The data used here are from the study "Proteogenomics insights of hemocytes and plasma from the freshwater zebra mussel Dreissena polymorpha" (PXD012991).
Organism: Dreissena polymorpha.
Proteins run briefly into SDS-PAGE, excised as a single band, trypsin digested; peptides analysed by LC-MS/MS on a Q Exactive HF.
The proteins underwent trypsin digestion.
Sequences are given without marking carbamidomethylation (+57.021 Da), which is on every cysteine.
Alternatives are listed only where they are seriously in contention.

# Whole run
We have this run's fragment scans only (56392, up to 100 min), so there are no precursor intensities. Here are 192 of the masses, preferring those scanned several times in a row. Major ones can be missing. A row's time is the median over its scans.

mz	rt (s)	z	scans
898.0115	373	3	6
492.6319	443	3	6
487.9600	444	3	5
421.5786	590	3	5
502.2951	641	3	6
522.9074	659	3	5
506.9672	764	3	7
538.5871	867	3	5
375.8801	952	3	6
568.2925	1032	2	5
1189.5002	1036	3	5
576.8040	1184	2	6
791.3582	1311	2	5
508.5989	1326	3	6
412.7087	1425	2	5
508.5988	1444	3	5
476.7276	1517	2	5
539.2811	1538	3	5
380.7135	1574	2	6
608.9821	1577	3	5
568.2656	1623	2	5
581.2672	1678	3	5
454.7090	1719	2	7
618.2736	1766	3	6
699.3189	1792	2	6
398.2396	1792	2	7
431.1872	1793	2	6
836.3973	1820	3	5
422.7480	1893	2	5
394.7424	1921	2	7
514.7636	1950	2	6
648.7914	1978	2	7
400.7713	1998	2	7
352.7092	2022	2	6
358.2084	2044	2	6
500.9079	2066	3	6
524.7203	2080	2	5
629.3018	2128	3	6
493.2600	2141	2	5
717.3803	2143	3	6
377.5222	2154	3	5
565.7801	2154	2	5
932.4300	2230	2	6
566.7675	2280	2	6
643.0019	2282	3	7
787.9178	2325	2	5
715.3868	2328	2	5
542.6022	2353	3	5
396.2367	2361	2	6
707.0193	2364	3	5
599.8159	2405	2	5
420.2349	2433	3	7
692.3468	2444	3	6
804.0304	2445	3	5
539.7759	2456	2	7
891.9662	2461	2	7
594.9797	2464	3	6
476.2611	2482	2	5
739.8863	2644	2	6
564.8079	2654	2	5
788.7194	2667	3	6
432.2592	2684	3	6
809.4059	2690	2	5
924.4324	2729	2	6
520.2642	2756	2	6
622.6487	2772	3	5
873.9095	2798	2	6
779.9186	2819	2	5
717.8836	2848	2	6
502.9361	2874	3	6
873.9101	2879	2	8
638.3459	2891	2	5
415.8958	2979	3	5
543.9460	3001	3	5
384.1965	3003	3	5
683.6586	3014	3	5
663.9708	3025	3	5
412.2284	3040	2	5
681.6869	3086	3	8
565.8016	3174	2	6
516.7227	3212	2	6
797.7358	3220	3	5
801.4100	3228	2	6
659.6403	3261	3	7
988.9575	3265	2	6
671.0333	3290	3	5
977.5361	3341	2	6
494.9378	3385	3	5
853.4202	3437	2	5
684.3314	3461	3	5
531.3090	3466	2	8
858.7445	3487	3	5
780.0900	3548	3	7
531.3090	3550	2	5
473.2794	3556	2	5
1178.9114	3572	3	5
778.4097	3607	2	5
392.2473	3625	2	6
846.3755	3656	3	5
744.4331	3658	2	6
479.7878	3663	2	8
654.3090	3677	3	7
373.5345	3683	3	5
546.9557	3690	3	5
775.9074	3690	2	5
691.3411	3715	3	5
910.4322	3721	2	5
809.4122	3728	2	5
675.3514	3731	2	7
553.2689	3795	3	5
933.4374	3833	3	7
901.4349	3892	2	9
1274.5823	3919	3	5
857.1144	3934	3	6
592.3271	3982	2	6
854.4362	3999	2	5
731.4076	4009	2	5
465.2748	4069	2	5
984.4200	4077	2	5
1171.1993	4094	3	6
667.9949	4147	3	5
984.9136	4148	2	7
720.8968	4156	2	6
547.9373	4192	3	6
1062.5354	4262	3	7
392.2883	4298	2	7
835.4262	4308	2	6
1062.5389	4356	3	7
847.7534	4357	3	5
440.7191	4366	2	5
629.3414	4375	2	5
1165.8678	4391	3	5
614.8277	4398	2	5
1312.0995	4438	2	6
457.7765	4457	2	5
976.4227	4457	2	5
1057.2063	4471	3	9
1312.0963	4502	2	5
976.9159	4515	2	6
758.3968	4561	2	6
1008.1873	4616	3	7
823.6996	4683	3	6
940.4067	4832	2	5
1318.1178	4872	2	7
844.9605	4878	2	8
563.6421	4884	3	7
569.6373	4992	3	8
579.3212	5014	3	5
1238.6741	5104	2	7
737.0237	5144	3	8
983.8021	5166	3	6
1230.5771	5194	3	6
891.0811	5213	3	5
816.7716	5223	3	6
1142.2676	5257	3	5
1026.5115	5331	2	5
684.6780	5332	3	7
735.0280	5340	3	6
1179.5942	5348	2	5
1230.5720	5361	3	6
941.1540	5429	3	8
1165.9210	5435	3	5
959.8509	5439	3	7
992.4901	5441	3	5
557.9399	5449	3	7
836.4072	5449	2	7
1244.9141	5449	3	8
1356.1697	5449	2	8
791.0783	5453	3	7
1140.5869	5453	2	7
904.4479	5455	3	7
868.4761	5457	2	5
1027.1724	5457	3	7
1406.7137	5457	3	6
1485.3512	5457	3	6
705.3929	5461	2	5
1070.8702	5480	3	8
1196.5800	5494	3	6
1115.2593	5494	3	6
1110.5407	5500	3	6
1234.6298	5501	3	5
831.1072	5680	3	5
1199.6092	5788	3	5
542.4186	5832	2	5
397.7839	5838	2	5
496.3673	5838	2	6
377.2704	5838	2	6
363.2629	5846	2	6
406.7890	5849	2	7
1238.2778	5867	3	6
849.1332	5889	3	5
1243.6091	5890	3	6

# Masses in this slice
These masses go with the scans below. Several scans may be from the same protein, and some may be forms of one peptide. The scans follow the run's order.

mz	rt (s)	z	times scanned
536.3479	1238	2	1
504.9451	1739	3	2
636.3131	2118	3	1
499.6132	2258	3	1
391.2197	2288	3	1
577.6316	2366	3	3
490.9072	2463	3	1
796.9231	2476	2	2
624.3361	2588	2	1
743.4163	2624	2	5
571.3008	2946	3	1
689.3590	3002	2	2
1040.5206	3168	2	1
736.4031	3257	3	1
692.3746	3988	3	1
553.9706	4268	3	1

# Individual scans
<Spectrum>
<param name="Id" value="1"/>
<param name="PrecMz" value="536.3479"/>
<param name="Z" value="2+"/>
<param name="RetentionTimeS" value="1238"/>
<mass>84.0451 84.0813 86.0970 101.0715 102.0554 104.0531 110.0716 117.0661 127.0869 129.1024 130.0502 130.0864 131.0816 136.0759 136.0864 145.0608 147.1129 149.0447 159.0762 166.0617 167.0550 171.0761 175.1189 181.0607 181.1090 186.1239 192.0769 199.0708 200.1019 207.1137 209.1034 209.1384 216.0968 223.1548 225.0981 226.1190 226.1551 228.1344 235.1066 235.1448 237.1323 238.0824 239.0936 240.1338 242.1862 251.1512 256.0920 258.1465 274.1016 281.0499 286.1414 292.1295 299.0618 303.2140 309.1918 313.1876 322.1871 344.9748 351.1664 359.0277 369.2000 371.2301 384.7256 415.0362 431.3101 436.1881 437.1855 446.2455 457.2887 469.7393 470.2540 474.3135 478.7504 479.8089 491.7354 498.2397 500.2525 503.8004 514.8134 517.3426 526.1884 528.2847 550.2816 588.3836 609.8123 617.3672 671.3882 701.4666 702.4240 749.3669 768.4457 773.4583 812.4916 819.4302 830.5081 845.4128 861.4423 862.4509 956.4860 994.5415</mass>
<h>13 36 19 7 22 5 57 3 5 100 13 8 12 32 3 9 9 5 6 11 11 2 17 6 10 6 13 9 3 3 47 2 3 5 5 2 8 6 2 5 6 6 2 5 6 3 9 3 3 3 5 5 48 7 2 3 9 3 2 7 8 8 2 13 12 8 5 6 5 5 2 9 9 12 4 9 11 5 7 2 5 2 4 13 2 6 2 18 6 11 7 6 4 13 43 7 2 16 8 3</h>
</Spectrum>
Best match: IKELAITRK
How sure: very strong
Alternative assignments: nothing close
Peaks accounted for: {"129.1024": "y(1)-H2O", "830.5081": "y(7)", "84.0813": "imm. K-NH3", "102.0554": "imm. E", "86.0970": "imm. L/I", "701.4666": "y(6)", "588.3836": "y(5)", "84.0451": "imm. E-H2O", "479.8089": "y(8)^2", "147.1129": "y(1)", "130.0864": "y(1)-NH3", "371.2301": "b(3)", "303.2140": "y(2)", "242.1862": "b(2)", "812.4916": "y(7)-H2O", "517.3426": "y(4)"}

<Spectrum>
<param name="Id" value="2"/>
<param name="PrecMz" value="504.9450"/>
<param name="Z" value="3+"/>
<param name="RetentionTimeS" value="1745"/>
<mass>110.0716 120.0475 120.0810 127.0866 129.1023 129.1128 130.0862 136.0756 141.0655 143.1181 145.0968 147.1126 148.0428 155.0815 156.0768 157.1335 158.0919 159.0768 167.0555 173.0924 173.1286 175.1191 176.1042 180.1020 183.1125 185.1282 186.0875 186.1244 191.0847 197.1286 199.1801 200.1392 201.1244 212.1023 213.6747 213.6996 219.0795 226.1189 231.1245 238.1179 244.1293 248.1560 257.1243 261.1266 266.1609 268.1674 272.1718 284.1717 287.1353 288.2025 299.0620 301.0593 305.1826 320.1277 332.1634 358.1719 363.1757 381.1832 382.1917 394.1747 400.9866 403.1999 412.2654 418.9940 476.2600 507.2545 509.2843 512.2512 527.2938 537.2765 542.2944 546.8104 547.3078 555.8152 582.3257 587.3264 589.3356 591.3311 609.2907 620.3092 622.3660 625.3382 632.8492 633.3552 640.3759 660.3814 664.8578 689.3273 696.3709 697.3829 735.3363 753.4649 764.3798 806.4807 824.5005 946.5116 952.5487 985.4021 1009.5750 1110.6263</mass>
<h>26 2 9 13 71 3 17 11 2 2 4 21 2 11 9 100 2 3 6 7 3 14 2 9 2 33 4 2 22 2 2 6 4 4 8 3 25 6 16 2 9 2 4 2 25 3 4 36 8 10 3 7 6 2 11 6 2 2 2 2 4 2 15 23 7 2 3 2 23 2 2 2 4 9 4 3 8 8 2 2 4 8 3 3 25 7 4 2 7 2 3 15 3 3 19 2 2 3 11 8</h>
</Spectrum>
Best match: ALM(+15.99)ATGQALIDKHK
How sure: very strong
Alternative assignments: nothing close
Peaks accounted for: {"157.1335": "a(2)", "129.1023": "y(1)-H2O", "284.1717": "y(2)", "185.1282": "b(2)", "110.0716": "imm. H", "219.0795": "M(+15.99)A internal", "640.3759": "y(5)", "266.1609": "y(2)-H2O", "527.2938": "y(4)", "191.0847": "M(+15.99)A-CO internal", "147.1126": "y(1)", "824.5005": "y(7)", "130.0862": "y(1)-NH3", "412.2654": "y(3)", "753.4649": "y(6)", "332.1634": "b(3)", "1009.5750": "y(9)", "155.0815": "AT-H2O internal", "244.1293": "DK internal", "555.8152": "y(10)^2", "1110.6263": "y(10)", "591.3311": "y(11)^2", "287.1353": "TGQ internal", "173.0924": "AT internal", "696.3709": "b(8)-CH4SO", "358.1719": "ATGQ internal", "547.3078": "y(10)-NH3^2", "622.3660": "y(5)-H2O", "664.8578": "y(12)^2", "186.0875": "GQ internal", "257.1243": "GQA internal", "582.3257": "y(11)-H2O^2", "145.0968": "AT-CO internal", "806.4807": "y(7)-H2O", "509.2843": "y(4)-H2O", "633.3552": "y(12)-CH4SO^2 M+1", "268.1674": "b(3)-CH4SO", "632.8492": "y(12)-CH4SO^2", "159.0768": "TG internal", "546.8104": "y(10)-H2O^2", "689.3273": "b(7)", "158.0919": "GQ-CO internal", "403.1999": "b(4)", "320.1277": "M(+15.99)AT internal", "952.5487": "y(8)", "261.1266": "LM(+15.99) internal", "141.0655": "TG-H2O internal"}

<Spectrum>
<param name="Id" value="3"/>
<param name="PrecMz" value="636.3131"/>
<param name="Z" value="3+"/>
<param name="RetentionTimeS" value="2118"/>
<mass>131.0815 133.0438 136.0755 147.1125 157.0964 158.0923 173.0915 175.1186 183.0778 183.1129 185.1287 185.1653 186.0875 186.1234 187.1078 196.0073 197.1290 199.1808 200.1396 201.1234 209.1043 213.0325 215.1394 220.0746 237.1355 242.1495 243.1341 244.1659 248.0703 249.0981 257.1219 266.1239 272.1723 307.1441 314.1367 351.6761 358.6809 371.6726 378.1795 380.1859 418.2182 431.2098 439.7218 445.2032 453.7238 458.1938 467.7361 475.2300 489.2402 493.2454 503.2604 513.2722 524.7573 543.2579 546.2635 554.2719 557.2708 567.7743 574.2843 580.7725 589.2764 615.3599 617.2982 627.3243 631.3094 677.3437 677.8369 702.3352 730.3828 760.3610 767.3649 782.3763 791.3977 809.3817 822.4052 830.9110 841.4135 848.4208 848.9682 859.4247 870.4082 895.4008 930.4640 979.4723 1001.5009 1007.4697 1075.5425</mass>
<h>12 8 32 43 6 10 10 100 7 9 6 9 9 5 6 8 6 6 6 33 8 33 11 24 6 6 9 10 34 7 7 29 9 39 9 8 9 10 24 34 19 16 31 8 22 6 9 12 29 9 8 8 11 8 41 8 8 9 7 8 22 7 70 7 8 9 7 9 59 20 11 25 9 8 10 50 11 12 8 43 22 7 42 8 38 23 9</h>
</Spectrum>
Best match: HQK(+43.01)HQGFAAELAANADR
How sure: strong
Alternative assignments: nothing close
Peaks accounted for: {"175.1186": "y(1)", "617.2982": "y(6)", "730.3828": "y(7)", "859.4247": "y(8)", "930.4640": "y(9)", "546.2635": "y(5)", "1001.5009": "y(10)", "380.1859": "b(6)^2", "489.2402": "b(8)^2", "266.1239": "b(2)", "453.7238": "b(7)^2", "589.2764": "b(10)^2", "475.2300": "y(4)", "215.1394": "EL-CO internal", "524.7573": "b(9)^2", "841.4135": "y(8)-H2O", "158.0923": "y(1)-NH3", "371.6726": "b(6)-NH3^2", "186.0875": "QG internal", "702.3352": "b(5)", "243.1341": "EL internal", "445.2032": "b(7)-NH3^2", "351.6761": "b(5)^2", "580.7725": "b(10)-NH3^2", "249.0981": "b(2)-NH3", "574.2843": "b(4)", "257.1219": "AAN internal", "458.1938": "y(4)-NH3", "185.1287": "LA internal"}

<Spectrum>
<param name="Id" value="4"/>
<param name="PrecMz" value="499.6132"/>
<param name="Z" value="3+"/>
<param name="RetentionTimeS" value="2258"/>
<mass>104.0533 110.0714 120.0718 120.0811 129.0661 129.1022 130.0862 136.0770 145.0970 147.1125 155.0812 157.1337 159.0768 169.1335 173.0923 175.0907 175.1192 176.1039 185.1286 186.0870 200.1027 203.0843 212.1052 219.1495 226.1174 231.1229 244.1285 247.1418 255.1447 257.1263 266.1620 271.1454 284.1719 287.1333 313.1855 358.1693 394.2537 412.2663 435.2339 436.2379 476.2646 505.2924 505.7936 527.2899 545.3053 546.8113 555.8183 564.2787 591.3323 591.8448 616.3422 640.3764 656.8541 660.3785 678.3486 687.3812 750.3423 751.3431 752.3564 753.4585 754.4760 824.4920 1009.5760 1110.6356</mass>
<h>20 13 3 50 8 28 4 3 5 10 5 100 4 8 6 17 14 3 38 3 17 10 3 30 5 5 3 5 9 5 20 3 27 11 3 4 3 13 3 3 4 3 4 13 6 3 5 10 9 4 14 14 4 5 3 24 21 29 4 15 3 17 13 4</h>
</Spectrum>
Compared with scan 2, this peptide measures about 16.00 Da lighter. Shared peaks include that scan's y(4), y(5), y(6), y(7), y(9), y(10), y(10)^2 and y(11)^2. Moved by the same mass, divided by the ion's charge: scan 2's y(12)^2 to 656.8541.
Best match: ALMATGQALIDKHK
How sure: very strong
Alternative assignments: nothing close
Peaks accounted for: {"157.1337": "a(2)", "185.1286": "b(2)", "129.1022": "y(1)-H2O", "284.1719": "y(2)", "266.1620": "y(2)-H2O", "104.0533": "imm. M", "824.4920": "y(7)", "175.0907": "MA-CO internal", "753.4585": "y(6)", "640.3764": "y(5)", "110.0714": "imm. H", "412.2663": "y(3)", "1009.5760": "y(9)", "527.2899": "y(4)", "287.1333": "TGQ internal", "203.0843": "MA internal", "147.1125": "y(1)", "591.3323": "y(11)^2", "255.1447": "y(4)-H2O^2", "173.0923": "AT internal", "555.8183": "y(10)^2", "155.0812": "AT-H2O internal", "257.1263": "GQA internal", "145.0970": "AT-CO internal", "358.1693": "ATGQ internal", "130.0862": "y(1)-NH3", "159.0768": "TG internal", "656.8541": "y(12)^2", "1110.6356": "y(10)", "505.7936": "y(9)^2 M+1", "546.8113": "y(10)-H2O^2", "244.1285": "DK internal", "186.0870": "GQ internal", "505.2924": "y(9)^2", "394.2537": "y(3)-H2O"}
Probable co-eluting peptide: GAALAAAVAER [z=2] - b(2) 129.0661, y(1) 175.1192, b(3) 200.1027, b(4) 313.1855, y(5) 545.3053, y(6) 616.3422, y(7) 687.3812

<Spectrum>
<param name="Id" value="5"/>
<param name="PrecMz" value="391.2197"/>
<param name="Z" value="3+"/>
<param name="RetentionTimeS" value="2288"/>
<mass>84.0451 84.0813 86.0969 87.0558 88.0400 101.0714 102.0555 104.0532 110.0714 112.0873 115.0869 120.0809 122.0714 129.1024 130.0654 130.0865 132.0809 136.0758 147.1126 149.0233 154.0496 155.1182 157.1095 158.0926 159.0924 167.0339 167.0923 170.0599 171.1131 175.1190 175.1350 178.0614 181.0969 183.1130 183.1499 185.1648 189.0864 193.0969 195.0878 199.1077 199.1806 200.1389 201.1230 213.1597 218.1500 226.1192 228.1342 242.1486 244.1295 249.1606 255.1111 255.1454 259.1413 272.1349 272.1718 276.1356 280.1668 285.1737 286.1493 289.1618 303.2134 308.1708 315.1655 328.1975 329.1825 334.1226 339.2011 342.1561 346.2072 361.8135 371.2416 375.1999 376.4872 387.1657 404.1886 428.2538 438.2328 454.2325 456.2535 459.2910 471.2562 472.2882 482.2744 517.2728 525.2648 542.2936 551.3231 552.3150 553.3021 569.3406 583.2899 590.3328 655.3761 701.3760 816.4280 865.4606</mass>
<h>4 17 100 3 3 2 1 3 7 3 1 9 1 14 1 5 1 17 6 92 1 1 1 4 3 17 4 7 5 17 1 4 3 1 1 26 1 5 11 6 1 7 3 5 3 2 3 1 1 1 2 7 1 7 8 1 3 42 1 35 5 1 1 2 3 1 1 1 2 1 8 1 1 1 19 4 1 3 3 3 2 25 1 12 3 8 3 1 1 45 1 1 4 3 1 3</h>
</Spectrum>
Best match: NLKDALIDNR
How sure: very strong
Alternative assignments: nothing close
Peaks accounted for: {"86.0969": "imm. L/I", "289.1618": "y(2)", "404.1886": "y(3)", "175.1190": "y(1)", "84.0813": "imm. K-NH3", "517.2728": "y(4)", "542.2936": "b(5)", "272.1349": "y(2)-NH3", "200.1389": "a(2)", "655.3761": "b(6)", "158.0926": "y(1)-NH3", "428.2538": "LKDA internal", "112.0873": "imm. R-NH3", "88.0400": "imm. D", "454.2325": "b(4)-NH3", "87.0558": "a(1)", "228.1342": "b(2)", "525.2648": "b(5)-NH3", "471.2562": "b(4)", "315.1655": "KDA internal", "157.1095": "y(1)-H2O", "387.1657": "y(3)-NH3", "339.2011": "b(3)-NH3", "259.1413": "y(4)^2", "816.4280": "y(7)"}

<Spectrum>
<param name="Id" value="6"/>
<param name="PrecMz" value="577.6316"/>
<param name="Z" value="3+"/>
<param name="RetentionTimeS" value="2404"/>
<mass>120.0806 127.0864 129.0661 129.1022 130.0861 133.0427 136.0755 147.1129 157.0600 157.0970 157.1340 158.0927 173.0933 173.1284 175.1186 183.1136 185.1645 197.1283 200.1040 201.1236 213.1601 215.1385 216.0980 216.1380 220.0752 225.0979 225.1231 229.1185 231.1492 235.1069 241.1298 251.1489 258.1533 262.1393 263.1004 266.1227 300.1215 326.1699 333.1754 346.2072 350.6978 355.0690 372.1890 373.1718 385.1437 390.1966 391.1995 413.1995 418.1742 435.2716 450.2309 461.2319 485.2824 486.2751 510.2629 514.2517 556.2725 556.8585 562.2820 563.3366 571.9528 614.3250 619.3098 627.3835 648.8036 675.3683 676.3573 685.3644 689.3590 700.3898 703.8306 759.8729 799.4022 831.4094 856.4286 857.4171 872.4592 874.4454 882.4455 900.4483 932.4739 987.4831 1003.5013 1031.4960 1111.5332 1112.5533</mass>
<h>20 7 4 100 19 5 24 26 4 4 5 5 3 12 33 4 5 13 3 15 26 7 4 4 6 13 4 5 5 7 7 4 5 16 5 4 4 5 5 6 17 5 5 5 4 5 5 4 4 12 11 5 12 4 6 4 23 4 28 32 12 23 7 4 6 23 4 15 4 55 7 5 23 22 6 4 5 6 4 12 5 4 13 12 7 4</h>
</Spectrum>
Best match: TRLNEANTMHQFLR
How sure: very strong
Alternative assignments: nothing close
Peaks accounted for: {"700.3898": "y(5)", "175.1186": "y(1)", "563.3366": "y(4)", "799.4022": "b(7)", "614.3250": "b(5)", "120.0806": "imm. F", "350.6978": "y(5)^2", "685.3644": "b(6)", "1003.5013": "a(9)", "485.2824": "b(4)", "571.9528": "p-NH3^3", "1031.4960": "b(9)", "900.4483": "b(8)", "435.2716": "y(3)", "241.1298": "b(2)-NH3", "648.8036": "b(11)^2", "258.1533": "b(2)", "391.1995": "b(7)-H2O^2", "932.4739": "y(7)", "158.0927": "y(1)-NH3", "872.4592": "a(8)", "418.1742": "ANTM internal", "882.4455": "b(8)-H2O"}
Probable co-eluting peptide: KFDLDPDSHITAQDK [z=3] - y(1) 147.1129, y(2) 262.1393, y(3) 390.1966, y(4) 461.2319, y(5) 562.2820, b(5) 619.3098, y(6) 675.3683, y(10) 1111.5332

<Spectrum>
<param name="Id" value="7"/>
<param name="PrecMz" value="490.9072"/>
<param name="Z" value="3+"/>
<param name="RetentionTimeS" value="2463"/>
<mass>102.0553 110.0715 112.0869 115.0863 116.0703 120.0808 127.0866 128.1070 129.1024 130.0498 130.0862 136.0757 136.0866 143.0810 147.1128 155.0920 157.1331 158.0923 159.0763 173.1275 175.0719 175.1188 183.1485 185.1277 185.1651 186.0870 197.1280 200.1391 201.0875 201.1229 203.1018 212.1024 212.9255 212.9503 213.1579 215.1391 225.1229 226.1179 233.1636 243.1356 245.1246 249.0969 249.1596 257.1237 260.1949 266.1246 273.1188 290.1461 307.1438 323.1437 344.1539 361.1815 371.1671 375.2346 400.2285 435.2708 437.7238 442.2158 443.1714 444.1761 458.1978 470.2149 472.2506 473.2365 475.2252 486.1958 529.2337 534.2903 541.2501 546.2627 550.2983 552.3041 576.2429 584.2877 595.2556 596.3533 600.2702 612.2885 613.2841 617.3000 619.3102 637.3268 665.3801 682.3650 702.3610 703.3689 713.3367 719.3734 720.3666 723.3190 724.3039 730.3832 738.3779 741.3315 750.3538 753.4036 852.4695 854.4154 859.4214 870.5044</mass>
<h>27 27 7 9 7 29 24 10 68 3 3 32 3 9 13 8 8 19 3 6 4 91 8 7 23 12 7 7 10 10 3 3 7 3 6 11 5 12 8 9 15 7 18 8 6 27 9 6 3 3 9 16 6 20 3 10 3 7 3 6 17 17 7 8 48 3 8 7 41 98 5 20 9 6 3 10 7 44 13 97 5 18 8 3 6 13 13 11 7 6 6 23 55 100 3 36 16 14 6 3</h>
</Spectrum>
Compared with scan 3, this peptide measures about 436.22 Da lighter. The peaks in common include scan 3's b(2), y(1), y(4), y(5), y(6), y(7) and y(8). Moved by the same mass, divided by the ion's charge: scan 3's b(10)^2 to 371.1671 (b(7)^2 here).
Best match: HQGFAAELAANADR
How sure: very strong
Alternative assignments: nothing close
Peaks accounted for: {"741.3315": "b(7)", "546.2627": "y(5)", "617.3000": "y(6)", "175.1188": "y(1)", "475.2252": "y(4)", "612.2885": "b(6)", "541.2501": "b(5)", "120.0808": "imm. F", "110.0715": "imm. H", "102.0553": "imm. E", "266.1246": "b(2)", "730.3832": "y(7)", "158.0923": "y(1)-NH3", "470.2149": "b(4)", "458.1978": "y(4)-NH3", "361.1815": "y(3)", "854.4154": "b(8)", "713.3367": "a(7)", "186.0870": "QG internal", "215.1391": "EL-CO internal", "201.0875": "AE internal", "143.0810": "AA internal", "115.0863": "AA-CO internal", "273.1188": "y(2)-NH3", "344.1539": "y(3)-NH3", "243.1356": "EL internal", "529.2337": "y(5)-NH3", "157.1331": "LA-CO internal", "257.1237": "AAN internal", "249.0969": "b(2)-NH3", "112.0869": "imm. R-NH3", "442.2158": "a(4)", "185.1277": "LA internal", "600.2702": "y(6)-NH3", "290.1461": "y(2)", "859.4214": "y(8)", "723.3190": "b(7)-H2O", "371.1671": "b(7)^2", "724.3039": "b(7)-NH3", "225.1229": "EL-H2O internal", "595.2556": "b(6)-NH3", "323.1437": "b(3)"}

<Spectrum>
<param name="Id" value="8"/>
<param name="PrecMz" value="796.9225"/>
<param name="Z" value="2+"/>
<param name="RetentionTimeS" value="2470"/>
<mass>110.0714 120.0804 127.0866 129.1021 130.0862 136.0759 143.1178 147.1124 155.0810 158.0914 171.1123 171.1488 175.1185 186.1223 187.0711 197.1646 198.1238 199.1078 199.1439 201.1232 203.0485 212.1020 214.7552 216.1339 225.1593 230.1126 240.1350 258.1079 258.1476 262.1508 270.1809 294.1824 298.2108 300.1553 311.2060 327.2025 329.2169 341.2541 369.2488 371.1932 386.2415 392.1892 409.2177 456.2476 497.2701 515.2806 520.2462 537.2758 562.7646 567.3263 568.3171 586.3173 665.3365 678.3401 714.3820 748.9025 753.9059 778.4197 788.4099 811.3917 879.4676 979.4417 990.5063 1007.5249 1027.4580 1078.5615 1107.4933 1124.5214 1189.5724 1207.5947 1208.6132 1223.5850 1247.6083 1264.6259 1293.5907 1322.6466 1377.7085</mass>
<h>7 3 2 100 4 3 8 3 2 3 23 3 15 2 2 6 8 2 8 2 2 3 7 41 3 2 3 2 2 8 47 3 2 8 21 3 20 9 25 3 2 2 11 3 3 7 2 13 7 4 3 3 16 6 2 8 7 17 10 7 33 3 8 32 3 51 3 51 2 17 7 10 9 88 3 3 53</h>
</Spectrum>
Best match: SKLGEAQTLQQFSR
How sure: very strong
Alternative assignments: nothing close
Peaks accounted for: {"1264.6259": "y(11)", "1377.7085": "y(12)", "1078.5615": "y(9)", "216.1339": "b(2)", "879.4676": "y(7)", "1007.5249": "y(8)", "171.1123": "LG internal", "311.2060": "b(3)-H2O", "329.2169": "b(3)", "778.4197": "y(6)", "1207.5947": "y(10)", "665.3365": "y(5)", "175.1185": "y(1)", "537.2758": "y(4)", "409.2177": "y(3)", "788.4099": "p-NH3^2", "1247.6083": "y(11)-NH3", "198.1238": "b(2)-H2O", "262.1508": "y(2)", "990.5063": "y(8)-NH3", "300.1553": "LGE internal", "143.1178": "LG-CO internal", "515.2806": "b(5)", "586.3173": "b(6)", "371.1932": "LGEA internal", "212.1020": "QT-H2O internal", "158.0914": "y(1)-NH3", "456.2476": "b(9)-NH3^2", "497.2701": "b(5)-H2O", "120.0804": "imm. F", "230.1126": "QT internal", "199.1078": "b(2)-NH3", "386.2415": "b(4)", "187.0711": "GE internal", "714.3820": "b(7)", "520.2462": "y(4)-NH3", "392.1892": "y(3)-NH3", "258.1079": "GEA internal"}

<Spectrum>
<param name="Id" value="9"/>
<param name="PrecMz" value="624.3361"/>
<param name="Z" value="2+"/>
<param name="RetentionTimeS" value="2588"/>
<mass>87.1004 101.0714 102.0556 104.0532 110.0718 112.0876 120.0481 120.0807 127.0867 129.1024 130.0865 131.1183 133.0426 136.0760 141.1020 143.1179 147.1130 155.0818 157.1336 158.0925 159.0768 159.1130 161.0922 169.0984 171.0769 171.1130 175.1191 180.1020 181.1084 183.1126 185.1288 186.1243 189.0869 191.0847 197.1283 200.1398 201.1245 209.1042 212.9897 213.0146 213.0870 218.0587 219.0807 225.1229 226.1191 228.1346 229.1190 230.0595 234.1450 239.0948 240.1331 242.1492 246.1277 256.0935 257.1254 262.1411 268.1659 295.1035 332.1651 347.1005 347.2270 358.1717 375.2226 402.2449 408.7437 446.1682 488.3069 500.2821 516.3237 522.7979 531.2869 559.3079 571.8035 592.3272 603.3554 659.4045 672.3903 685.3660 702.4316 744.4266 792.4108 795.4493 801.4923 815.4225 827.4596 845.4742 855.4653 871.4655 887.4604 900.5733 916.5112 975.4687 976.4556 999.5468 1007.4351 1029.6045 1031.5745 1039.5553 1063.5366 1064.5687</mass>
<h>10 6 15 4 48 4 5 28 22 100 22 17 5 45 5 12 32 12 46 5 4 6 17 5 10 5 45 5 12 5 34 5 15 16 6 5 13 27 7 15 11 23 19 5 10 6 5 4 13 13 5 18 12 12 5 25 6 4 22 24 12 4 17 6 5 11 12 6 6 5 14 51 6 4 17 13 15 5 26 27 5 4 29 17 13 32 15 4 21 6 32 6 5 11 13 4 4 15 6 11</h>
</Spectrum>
Compared with scan 2, this peptide measures about 265.16 Da lighter. The peaks in common include that scan's b(2), b(3) and y(1). Shifted by that mass: that scan's y(4) to 262.1411 (y(2) here), y(5) to 375.2226 (y(3) here), y(6) to 488.3069 (y(4) here), y(9) to 744.4266 (y(7) here), y(10) to 845.4742 (y(8) here).
Best match: ALM(+15.99)ATGQALIDK
How sure: very strong
Alternative assignments: nothing close
Peaks accounted for: {"129.1024": "y(1)-H2O", "157.1336": "a(2)", "185.1288": "b(2)", "845.4742": "y(8)", "916.5112": "y(9)", "147.1130": "y(1)", "744.4266": "y(7)", "262.1411": "y(2)", "130.0865": "y(1)-NH3", "332.1651": "b(3)", "375.2226": "y(3)", "827.4596": "y(8)-H2O", "488.3069": "y(4)", "999.5468": "y(10)-CH4SO", "101.0714": "imm. Q", "268.1659": "b(3)-CH4SO", "257.1254": "GQA internal", "358.1717": "ATGQ internal", "104.0532": "imm. M"}

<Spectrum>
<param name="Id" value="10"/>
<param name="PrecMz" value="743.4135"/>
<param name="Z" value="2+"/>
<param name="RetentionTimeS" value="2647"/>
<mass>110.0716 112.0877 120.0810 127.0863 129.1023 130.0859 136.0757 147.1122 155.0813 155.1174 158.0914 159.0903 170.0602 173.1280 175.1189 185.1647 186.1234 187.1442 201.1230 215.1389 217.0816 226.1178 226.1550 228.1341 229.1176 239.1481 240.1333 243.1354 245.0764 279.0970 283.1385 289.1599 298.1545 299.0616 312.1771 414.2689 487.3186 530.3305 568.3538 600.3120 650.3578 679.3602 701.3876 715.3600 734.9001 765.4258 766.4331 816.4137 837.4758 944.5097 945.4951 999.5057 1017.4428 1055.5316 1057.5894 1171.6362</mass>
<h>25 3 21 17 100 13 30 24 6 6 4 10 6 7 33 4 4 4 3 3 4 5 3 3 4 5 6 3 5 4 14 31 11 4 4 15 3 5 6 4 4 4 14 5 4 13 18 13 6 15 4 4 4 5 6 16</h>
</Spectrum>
Against scan 5, this peptide measures about 314.18 Da heavier. The peaks in common include scan 5's y(1), y(2) and y(7).
Best match: WKNLKDALIDNR
How sure: very strong
Alternative assignments: nothing close
Peaks accounted for: {"175.1189": "y(1)", "289.1599": "y(2)", "1171.6362": "y(10)", "944.5097": "y(8)", "701.3876": "y(6)", "816.4137": "y(7)", "298.1545": "b(2)-NH3", "159.0903": "imm. W", "1057.5894": "y(9)", "158.0914": "y(1)-NH3", "734.9001": "p-NH3^2", "112.0877": "imm. R-NH3"}

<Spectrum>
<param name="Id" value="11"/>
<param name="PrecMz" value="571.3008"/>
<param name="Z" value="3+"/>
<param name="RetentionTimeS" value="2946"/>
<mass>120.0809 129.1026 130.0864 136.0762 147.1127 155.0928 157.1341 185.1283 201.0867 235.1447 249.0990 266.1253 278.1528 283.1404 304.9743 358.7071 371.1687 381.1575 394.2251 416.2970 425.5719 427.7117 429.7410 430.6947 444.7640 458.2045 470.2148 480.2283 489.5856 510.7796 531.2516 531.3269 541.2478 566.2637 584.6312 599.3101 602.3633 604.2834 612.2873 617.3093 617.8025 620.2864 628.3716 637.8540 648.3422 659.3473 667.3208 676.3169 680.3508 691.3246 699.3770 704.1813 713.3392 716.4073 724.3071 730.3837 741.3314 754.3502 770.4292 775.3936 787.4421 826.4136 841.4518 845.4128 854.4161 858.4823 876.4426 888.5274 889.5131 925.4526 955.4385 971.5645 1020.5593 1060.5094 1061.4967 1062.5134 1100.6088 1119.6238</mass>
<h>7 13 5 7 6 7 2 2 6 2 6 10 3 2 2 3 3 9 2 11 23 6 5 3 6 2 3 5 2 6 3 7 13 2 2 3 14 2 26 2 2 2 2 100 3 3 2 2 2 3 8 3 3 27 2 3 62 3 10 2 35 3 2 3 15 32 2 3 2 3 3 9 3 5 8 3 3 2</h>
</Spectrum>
Compared with scan 7, the neutral mass is about 241.18 Da heavier. The peaks in common include that scan's b(2), b(4), b(5), b(6), b(7), b(7)^2 and b(8). Moved by the same mass: that scan's y(1) to 416.2970 (y(3) here), y(2) to 531.3269 (y(4) here), y(3) to 602.3633 (y(5) here), y(4) to 716.4073 (y(6) here), y(5) to 787.4421 (y(7) here).
Best match: HQGFAAELAANADRLK
How sure: very strong
Alternative assignments: nothing close
Peaks accounted for: {"741.3314": "b(7)", "787.4421": "y(7)", "858.4823": "y(8)", "716.4073": "y(6)", "612.2873": "b(6)", "854.4161": "b(8)", "602.3633": "y(5)", "541.2478": "b(5)", "129.1026": "y(1)-H2O", "416.2970": "y(3)", "266.1253": "b(2)", "971.5645": "y(9)", "699.3770": "y(6)-NH3", "120.0809": "imm. F", "531.3269": "y(4)", "147.1127": "y(1)", "201.0867": "AE internal", "427.7117": "b(8)^2", "249.0990": "b(2)-NH3", "429.7410": "y(8)^2", "130.0864": "y(1)-NH3", "925.4526": "b(9)", "1100.6088": "y(10)", "470.2148": "b(4)", "713.3392": "a(7)", "371.1687": "b(7)^2", "358.7071": "y(6)^2", "394.2251": "y(7)^2", "724.3071": "b(7)-NH3", "841.4518": "y(8)-NH3", "185.1283": "LA internal", "157.1341": "LA-CO internal"}

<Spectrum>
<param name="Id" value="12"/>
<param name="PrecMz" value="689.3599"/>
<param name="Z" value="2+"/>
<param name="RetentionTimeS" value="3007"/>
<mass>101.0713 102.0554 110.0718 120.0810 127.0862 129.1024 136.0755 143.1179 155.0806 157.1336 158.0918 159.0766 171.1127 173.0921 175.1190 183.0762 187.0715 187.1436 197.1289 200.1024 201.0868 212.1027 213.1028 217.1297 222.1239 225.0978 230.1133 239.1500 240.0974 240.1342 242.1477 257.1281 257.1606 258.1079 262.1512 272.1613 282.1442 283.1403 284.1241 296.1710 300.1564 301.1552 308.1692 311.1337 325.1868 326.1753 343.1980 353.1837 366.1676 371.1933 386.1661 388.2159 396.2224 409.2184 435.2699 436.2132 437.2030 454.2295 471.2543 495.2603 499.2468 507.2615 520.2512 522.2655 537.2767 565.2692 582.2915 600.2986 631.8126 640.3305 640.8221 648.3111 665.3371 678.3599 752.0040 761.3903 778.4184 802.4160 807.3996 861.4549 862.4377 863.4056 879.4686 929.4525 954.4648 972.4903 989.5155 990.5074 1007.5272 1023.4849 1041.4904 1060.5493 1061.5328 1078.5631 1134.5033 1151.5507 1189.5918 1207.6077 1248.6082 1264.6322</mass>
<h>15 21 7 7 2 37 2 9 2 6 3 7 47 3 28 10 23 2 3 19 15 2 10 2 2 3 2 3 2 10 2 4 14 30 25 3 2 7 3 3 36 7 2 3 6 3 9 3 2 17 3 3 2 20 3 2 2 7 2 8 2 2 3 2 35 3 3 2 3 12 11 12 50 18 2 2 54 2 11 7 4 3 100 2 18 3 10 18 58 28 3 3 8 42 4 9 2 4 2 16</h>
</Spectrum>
Against scan 8, this peptide measures about 215.13 Da lighter. Recurring here: scan 8's y(4), y(5), y(6), y(7), y(8), y(9), y(10) and y(11). Shifted by that mass: scan 8's b(4) to 171.1127 (b(2) here), b(5) to 300.1564 (b(3) here), b(6) to 371.1933 (b(4) here), b(7) to 499.2468 (b(5) here).
Best match: LGEAQTLQQFSR
How sure: very strong
Alternative assignments: nothing close
Peaks accounted for: {"879.4686": "y(7)", "1007.5272": "y(8)", "778.4184": "y(6)", "665.3371": "y(5)", "171.1127": "b(2)", "1078.5631": "y(9)", "300.1564": "b(3)", "537.2767": "y(4)", "258.1079": "GEA internal", "175.1190": "y(1)", "262.1512": "y(2)", "187.0715": "GE internal", "102.0554": "imm. E", "409.2184": "y(3)", "200.1024": "AQ internal", "990.5074": "y(8)-NH3", "371.1933": "b(4)", "1264.6322": "y(11)", "201.0868": "EA internal", "101.0713": "imm. Q", "648.3111": "y(5)-NH3", "989.5155": "y(8)-H2O", "183.0762": "EA-H2O internal", "143.1179": "a(2)", "343.1980": "a(4)", "495.2603": "y(8)-H2O^2", "1061.5328": "y(9)-NH3", "861.4549": "y(7)-H2O", "159.0766": "GE-CO internal", "120.0810": "imm. F", "1207.6077": "y(10)", "862.4377": "y(7)-NH3", "386.1661": "GEAQ internal", "520.2512": "y(4)-NH3", "272.1613": "a(3)", "1060.5493": "y(9)-H2O", "353.1837": "b(4)-H2O", "173.0921": "EA-CO internal", "158.0918": "y(1)-NH3", "582.2915": "b(6)-H2O", "600.2986": "b(6)", "242.1477": "LQ internal", "471.2543": "a(5)", "1189.5918": "y(10)-H2O", "761.3903": "y(6)-NH3", "230.1133": "QT internal", "499.2468": "b(5)", "212.1027": "QT-H2O internal", "282.1442": "b(3)-H2O", "240.0974": "GEA-H2O internal"}

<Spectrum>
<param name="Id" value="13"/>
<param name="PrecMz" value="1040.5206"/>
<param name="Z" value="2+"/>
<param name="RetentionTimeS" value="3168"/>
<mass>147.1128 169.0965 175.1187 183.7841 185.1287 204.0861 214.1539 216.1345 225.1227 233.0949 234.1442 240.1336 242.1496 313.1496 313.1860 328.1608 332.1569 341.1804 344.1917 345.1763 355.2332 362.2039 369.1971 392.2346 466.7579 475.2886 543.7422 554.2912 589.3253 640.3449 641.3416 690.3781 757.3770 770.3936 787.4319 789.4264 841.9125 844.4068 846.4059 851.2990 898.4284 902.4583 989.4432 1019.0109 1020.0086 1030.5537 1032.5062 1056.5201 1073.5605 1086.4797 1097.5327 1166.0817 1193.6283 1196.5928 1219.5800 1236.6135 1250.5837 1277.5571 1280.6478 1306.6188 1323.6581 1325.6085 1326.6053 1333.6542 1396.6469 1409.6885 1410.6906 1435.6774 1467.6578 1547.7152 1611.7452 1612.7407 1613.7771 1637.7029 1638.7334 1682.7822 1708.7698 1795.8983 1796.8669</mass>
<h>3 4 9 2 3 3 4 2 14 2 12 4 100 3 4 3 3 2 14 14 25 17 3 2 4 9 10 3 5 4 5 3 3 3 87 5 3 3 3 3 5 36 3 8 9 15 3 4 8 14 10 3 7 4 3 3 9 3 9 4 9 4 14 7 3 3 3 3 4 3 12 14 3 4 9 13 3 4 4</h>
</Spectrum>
Best match: no confident match

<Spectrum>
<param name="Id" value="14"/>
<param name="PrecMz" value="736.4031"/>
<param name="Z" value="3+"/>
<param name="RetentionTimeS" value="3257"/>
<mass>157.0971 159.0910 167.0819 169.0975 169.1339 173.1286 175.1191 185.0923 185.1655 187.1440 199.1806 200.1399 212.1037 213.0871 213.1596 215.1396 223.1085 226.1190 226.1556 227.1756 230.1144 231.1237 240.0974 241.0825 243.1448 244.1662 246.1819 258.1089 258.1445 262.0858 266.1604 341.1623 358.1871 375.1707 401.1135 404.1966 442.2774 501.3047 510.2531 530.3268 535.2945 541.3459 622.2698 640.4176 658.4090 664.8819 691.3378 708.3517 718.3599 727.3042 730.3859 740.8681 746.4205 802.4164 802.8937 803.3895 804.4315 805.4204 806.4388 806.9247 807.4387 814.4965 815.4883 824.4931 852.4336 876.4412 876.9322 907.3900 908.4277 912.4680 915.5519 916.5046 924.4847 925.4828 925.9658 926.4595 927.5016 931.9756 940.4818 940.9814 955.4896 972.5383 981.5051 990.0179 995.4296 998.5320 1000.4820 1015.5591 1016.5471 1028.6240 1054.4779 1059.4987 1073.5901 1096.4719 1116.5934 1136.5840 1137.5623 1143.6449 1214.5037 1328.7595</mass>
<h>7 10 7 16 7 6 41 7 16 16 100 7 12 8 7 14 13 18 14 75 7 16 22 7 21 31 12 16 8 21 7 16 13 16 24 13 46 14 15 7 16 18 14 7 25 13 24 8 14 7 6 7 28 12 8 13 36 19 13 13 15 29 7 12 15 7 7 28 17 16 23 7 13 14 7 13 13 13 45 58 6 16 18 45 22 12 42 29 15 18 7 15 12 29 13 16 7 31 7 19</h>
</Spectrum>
Best match: LLVGSEDYGKDLTGVQNLRK isolated at M+2
How sure: strong
Alternative assignments: nothing close
Peaks accounted for: {"199.1806": "a(2)", "227.1756": "b(2)", "940.9814": "y(17)^2 M+1", "940.4818": "y(17)^2", "990.0179": "y(18)^2", "1143.6449": "y(10)", "814.4965": "y(7)", "746.4205": "y(13)^2", "658.4090": "y(5)", "915.5519": "y(8)", "1328.7595": "y(12)", "1028.6240": "y(9)", "981.5051": "y(18)-NH3^2", "664.8819": "y(12)^2", "931.9756": "y(17)-NH3^2", "258.1445": "TGV internal", "200.1399": "y(3)-NH3^2"}

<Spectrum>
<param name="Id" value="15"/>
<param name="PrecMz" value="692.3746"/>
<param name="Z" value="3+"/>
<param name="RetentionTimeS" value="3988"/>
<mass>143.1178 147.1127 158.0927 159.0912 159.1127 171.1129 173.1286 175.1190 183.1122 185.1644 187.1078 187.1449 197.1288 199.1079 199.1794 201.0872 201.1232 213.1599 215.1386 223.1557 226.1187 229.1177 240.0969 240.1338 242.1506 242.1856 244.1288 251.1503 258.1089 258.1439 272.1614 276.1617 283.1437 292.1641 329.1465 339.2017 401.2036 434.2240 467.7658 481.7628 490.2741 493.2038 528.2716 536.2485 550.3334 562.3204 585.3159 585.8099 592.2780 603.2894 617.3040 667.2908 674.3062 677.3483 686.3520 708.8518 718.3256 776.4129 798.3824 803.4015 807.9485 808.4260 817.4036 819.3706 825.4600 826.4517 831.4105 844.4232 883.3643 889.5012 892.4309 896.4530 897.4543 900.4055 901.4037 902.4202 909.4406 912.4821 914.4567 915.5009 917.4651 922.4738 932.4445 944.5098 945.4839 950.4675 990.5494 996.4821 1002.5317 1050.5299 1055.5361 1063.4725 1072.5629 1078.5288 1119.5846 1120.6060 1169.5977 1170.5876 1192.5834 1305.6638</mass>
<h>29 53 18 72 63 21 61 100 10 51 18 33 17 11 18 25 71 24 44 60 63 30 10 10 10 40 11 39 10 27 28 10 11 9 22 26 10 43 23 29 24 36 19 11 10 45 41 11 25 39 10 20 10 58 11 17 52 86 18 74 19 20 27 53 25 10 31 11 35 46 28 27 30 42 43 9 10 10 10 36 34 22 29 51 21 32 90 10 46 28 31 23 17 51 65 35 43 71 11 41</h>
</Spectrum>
Best match: LKSLAEQWETLVDKSAEK
How sure: very strong
Alternative assignments: nothing close
Peaks accounted for: {"990.5494": "y(9)", "776.4129": "y(7)", "159.0912": "imm. W", "1119.5846": "y(10)", "677.3483": "y(6)", "147.1127": "y(1)", "889.5012": "y(8)", "562.3204": "y(5)", "434.2240": "y(4)", "1169.5977": "b(10)-NH3", "1305.6638": "y(11)", "242.1856": "b(2)", "917.4651": "y(16)^2", "272.1614": "SLA internal", "258.1439": "y(2)-H2O", "817.4036": "y(14)^2", "329.1465": "AEQ internal", "708.8518": "y(12)-NH3^2", "401.2036": "SLAE internal"}

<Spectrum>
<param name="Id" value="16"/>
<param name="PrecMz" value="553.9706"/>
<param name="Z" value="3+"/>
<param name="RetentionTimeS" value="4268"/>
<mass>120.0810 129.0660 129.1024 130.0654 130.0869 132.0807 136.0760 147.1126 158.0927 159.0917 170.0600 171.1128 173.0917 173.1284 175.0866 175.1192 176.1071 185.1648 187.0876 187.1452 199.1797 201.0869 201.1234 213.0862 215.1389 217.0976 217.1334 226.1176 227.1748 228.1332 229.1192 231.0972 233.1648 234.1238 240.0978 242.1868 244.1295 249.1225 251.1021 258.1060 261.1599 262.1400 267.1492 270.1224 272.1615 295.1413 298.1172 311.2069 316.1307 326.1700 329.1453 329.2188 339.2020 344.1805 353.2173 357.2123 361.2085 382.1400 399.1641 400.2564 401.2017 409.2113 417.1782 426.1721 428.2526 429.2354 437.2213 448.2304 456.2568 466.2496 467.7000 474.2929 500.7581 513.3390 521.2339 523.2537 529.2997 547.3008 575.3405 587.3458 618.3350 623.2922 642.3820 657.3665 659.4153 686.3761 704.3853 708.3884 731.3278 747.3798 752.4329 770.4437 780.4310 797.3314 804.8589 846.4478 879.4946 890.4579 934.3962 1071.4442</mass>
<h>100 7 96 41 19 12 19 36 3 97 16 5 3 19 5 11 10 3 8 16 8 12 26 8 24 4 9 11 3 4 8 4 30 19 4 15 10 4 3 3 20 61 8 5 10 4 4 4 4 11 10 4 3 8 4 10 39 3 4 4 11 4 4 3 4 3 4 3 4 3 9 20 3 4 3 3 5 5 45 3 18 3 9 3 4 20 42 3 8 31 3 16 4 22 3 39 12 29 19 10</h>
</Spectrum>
Compared with scan 15, this peptide measures about 415.21 Da lighter. Recurring here: that scan's b(2) and y(1). Moved by the same mass: scan 15's y(6) to 262.1400 (y(2) here), y(7) to 361.2085 (y(3) here), y(8) to 474.2929 (y(4) here), y(9) to 575.3405 (y(5) here), y(10) to 704.3853 (y(6) here).
Best match: LKSLAEQWETLVDK
How sure: very strong
Alternative assignments: nothing close
Peaks accounted for: {"159.0917": "imm. W", "129.1024": "y(1)-H2O", "262.1400": "y(2)", "575.3405": "y(5)", "704.3853": "y(6)", "361.2085": "y(3)", "147.1126": "y(1)", "890.4579": "y(7)", "474.2929": "y(4)", "686.3761": "y(6)-H2O", "130.0869": "y(1)-NH3", "770.4437": "b(7)", "242.1868": "b(2)", "401.2017": "SLAE internal", "244.1295": "y(2)-H2O", "272.1615": "SLA internal", "329.1453": "AEQ internal", "642.3820": "b(6)", "344.1805": "y(3)-NH3", "417.1782": "WET internal", "437.2213": "y(7)-NH3^2", "399.1641": "WET-H2O internal", "513.3390": "b(5)", "400.2564": "KSLA internal", "329.2188": "b(3)", "311.2069": "b(3)-H2O", "429.2354": "TLVD internal", "500.7581": "y(8)-H2O^2", "752.4329": "b(7)-H2O"}

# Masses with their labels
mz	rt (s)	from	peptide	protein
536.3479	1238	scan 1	IKELAITRK	SH3 domain-containing protein (A0A9D3XYY4)
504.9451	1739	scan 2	ALM(+15.99)ATGQALIDKHK	SH3 domain-containing protein (A0A9D3XYY4)
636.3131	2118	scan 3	HQK(+43.01)HQGFAAELAANADR	SH3 domain-containing protein (A0A9D3XYY4)
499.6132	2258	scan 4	ALMATGQALIDKHK	SH3 domain-containing protein (A0A9D3XYY4)
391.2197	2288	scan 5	NLKDALIDNR	SH3 domain-containing protein (A0A9D3XYY4)
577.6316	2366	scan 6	TRLNEANTMHQFLR	SH3 domain-containing protein (A0A9D3XYY4)
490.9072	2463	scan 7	HQGFAAELAANADR	SH3 domain-containing protein (A0A9D3XYY4)
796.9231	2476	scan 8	SKLGEAQTLQQFSR	SH3 domain-containing protein (A0A9D3XYY4)
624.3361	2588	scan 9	ALM(+15.99)ATGQALIDK	SH3 domain-containing protein (A0A9D3XYY4)
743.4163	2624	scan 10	WKNLKDALIDNR	SH3 domain-containing protein (A0A9D3XYY4)
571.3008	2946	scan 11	HQGFAAELAANADRLK	SH3 domain-containing protein (A0A9D3XYY4)
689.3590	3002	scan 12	LGEAQTLQQFSR	SH3 domain-containing protein (A0A9D3XYY4)
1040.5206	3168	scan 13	unknown	-
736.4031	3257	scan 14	LLVGSEDYGKDLTGVQNLRK isolated at M+2	SH3 domain-containing protein (A0A9D3XYY4)
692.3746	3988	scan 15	LKSLAEQWETLVDKSAEK	SH3 domain-containing protein (A0A9D3XYY4)
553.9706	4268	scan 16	LKSLAEQWETLVDK	SH3 domain-containing protein (A0A9D3XYY4)

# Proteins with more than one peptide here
- Scans 1, 2, 3, 4, 5, 6, 7, 8, 9, 10, 11, 12, 14, 15 and 16: 14 peptides of SH3 domain-containing protein (DPMN_194384, A0A9D3XYY4). These scans cover residues 1184-1209, 1240-1272, 1284-1301, 1400-1422 and 1436-1455 of its 1925 residues.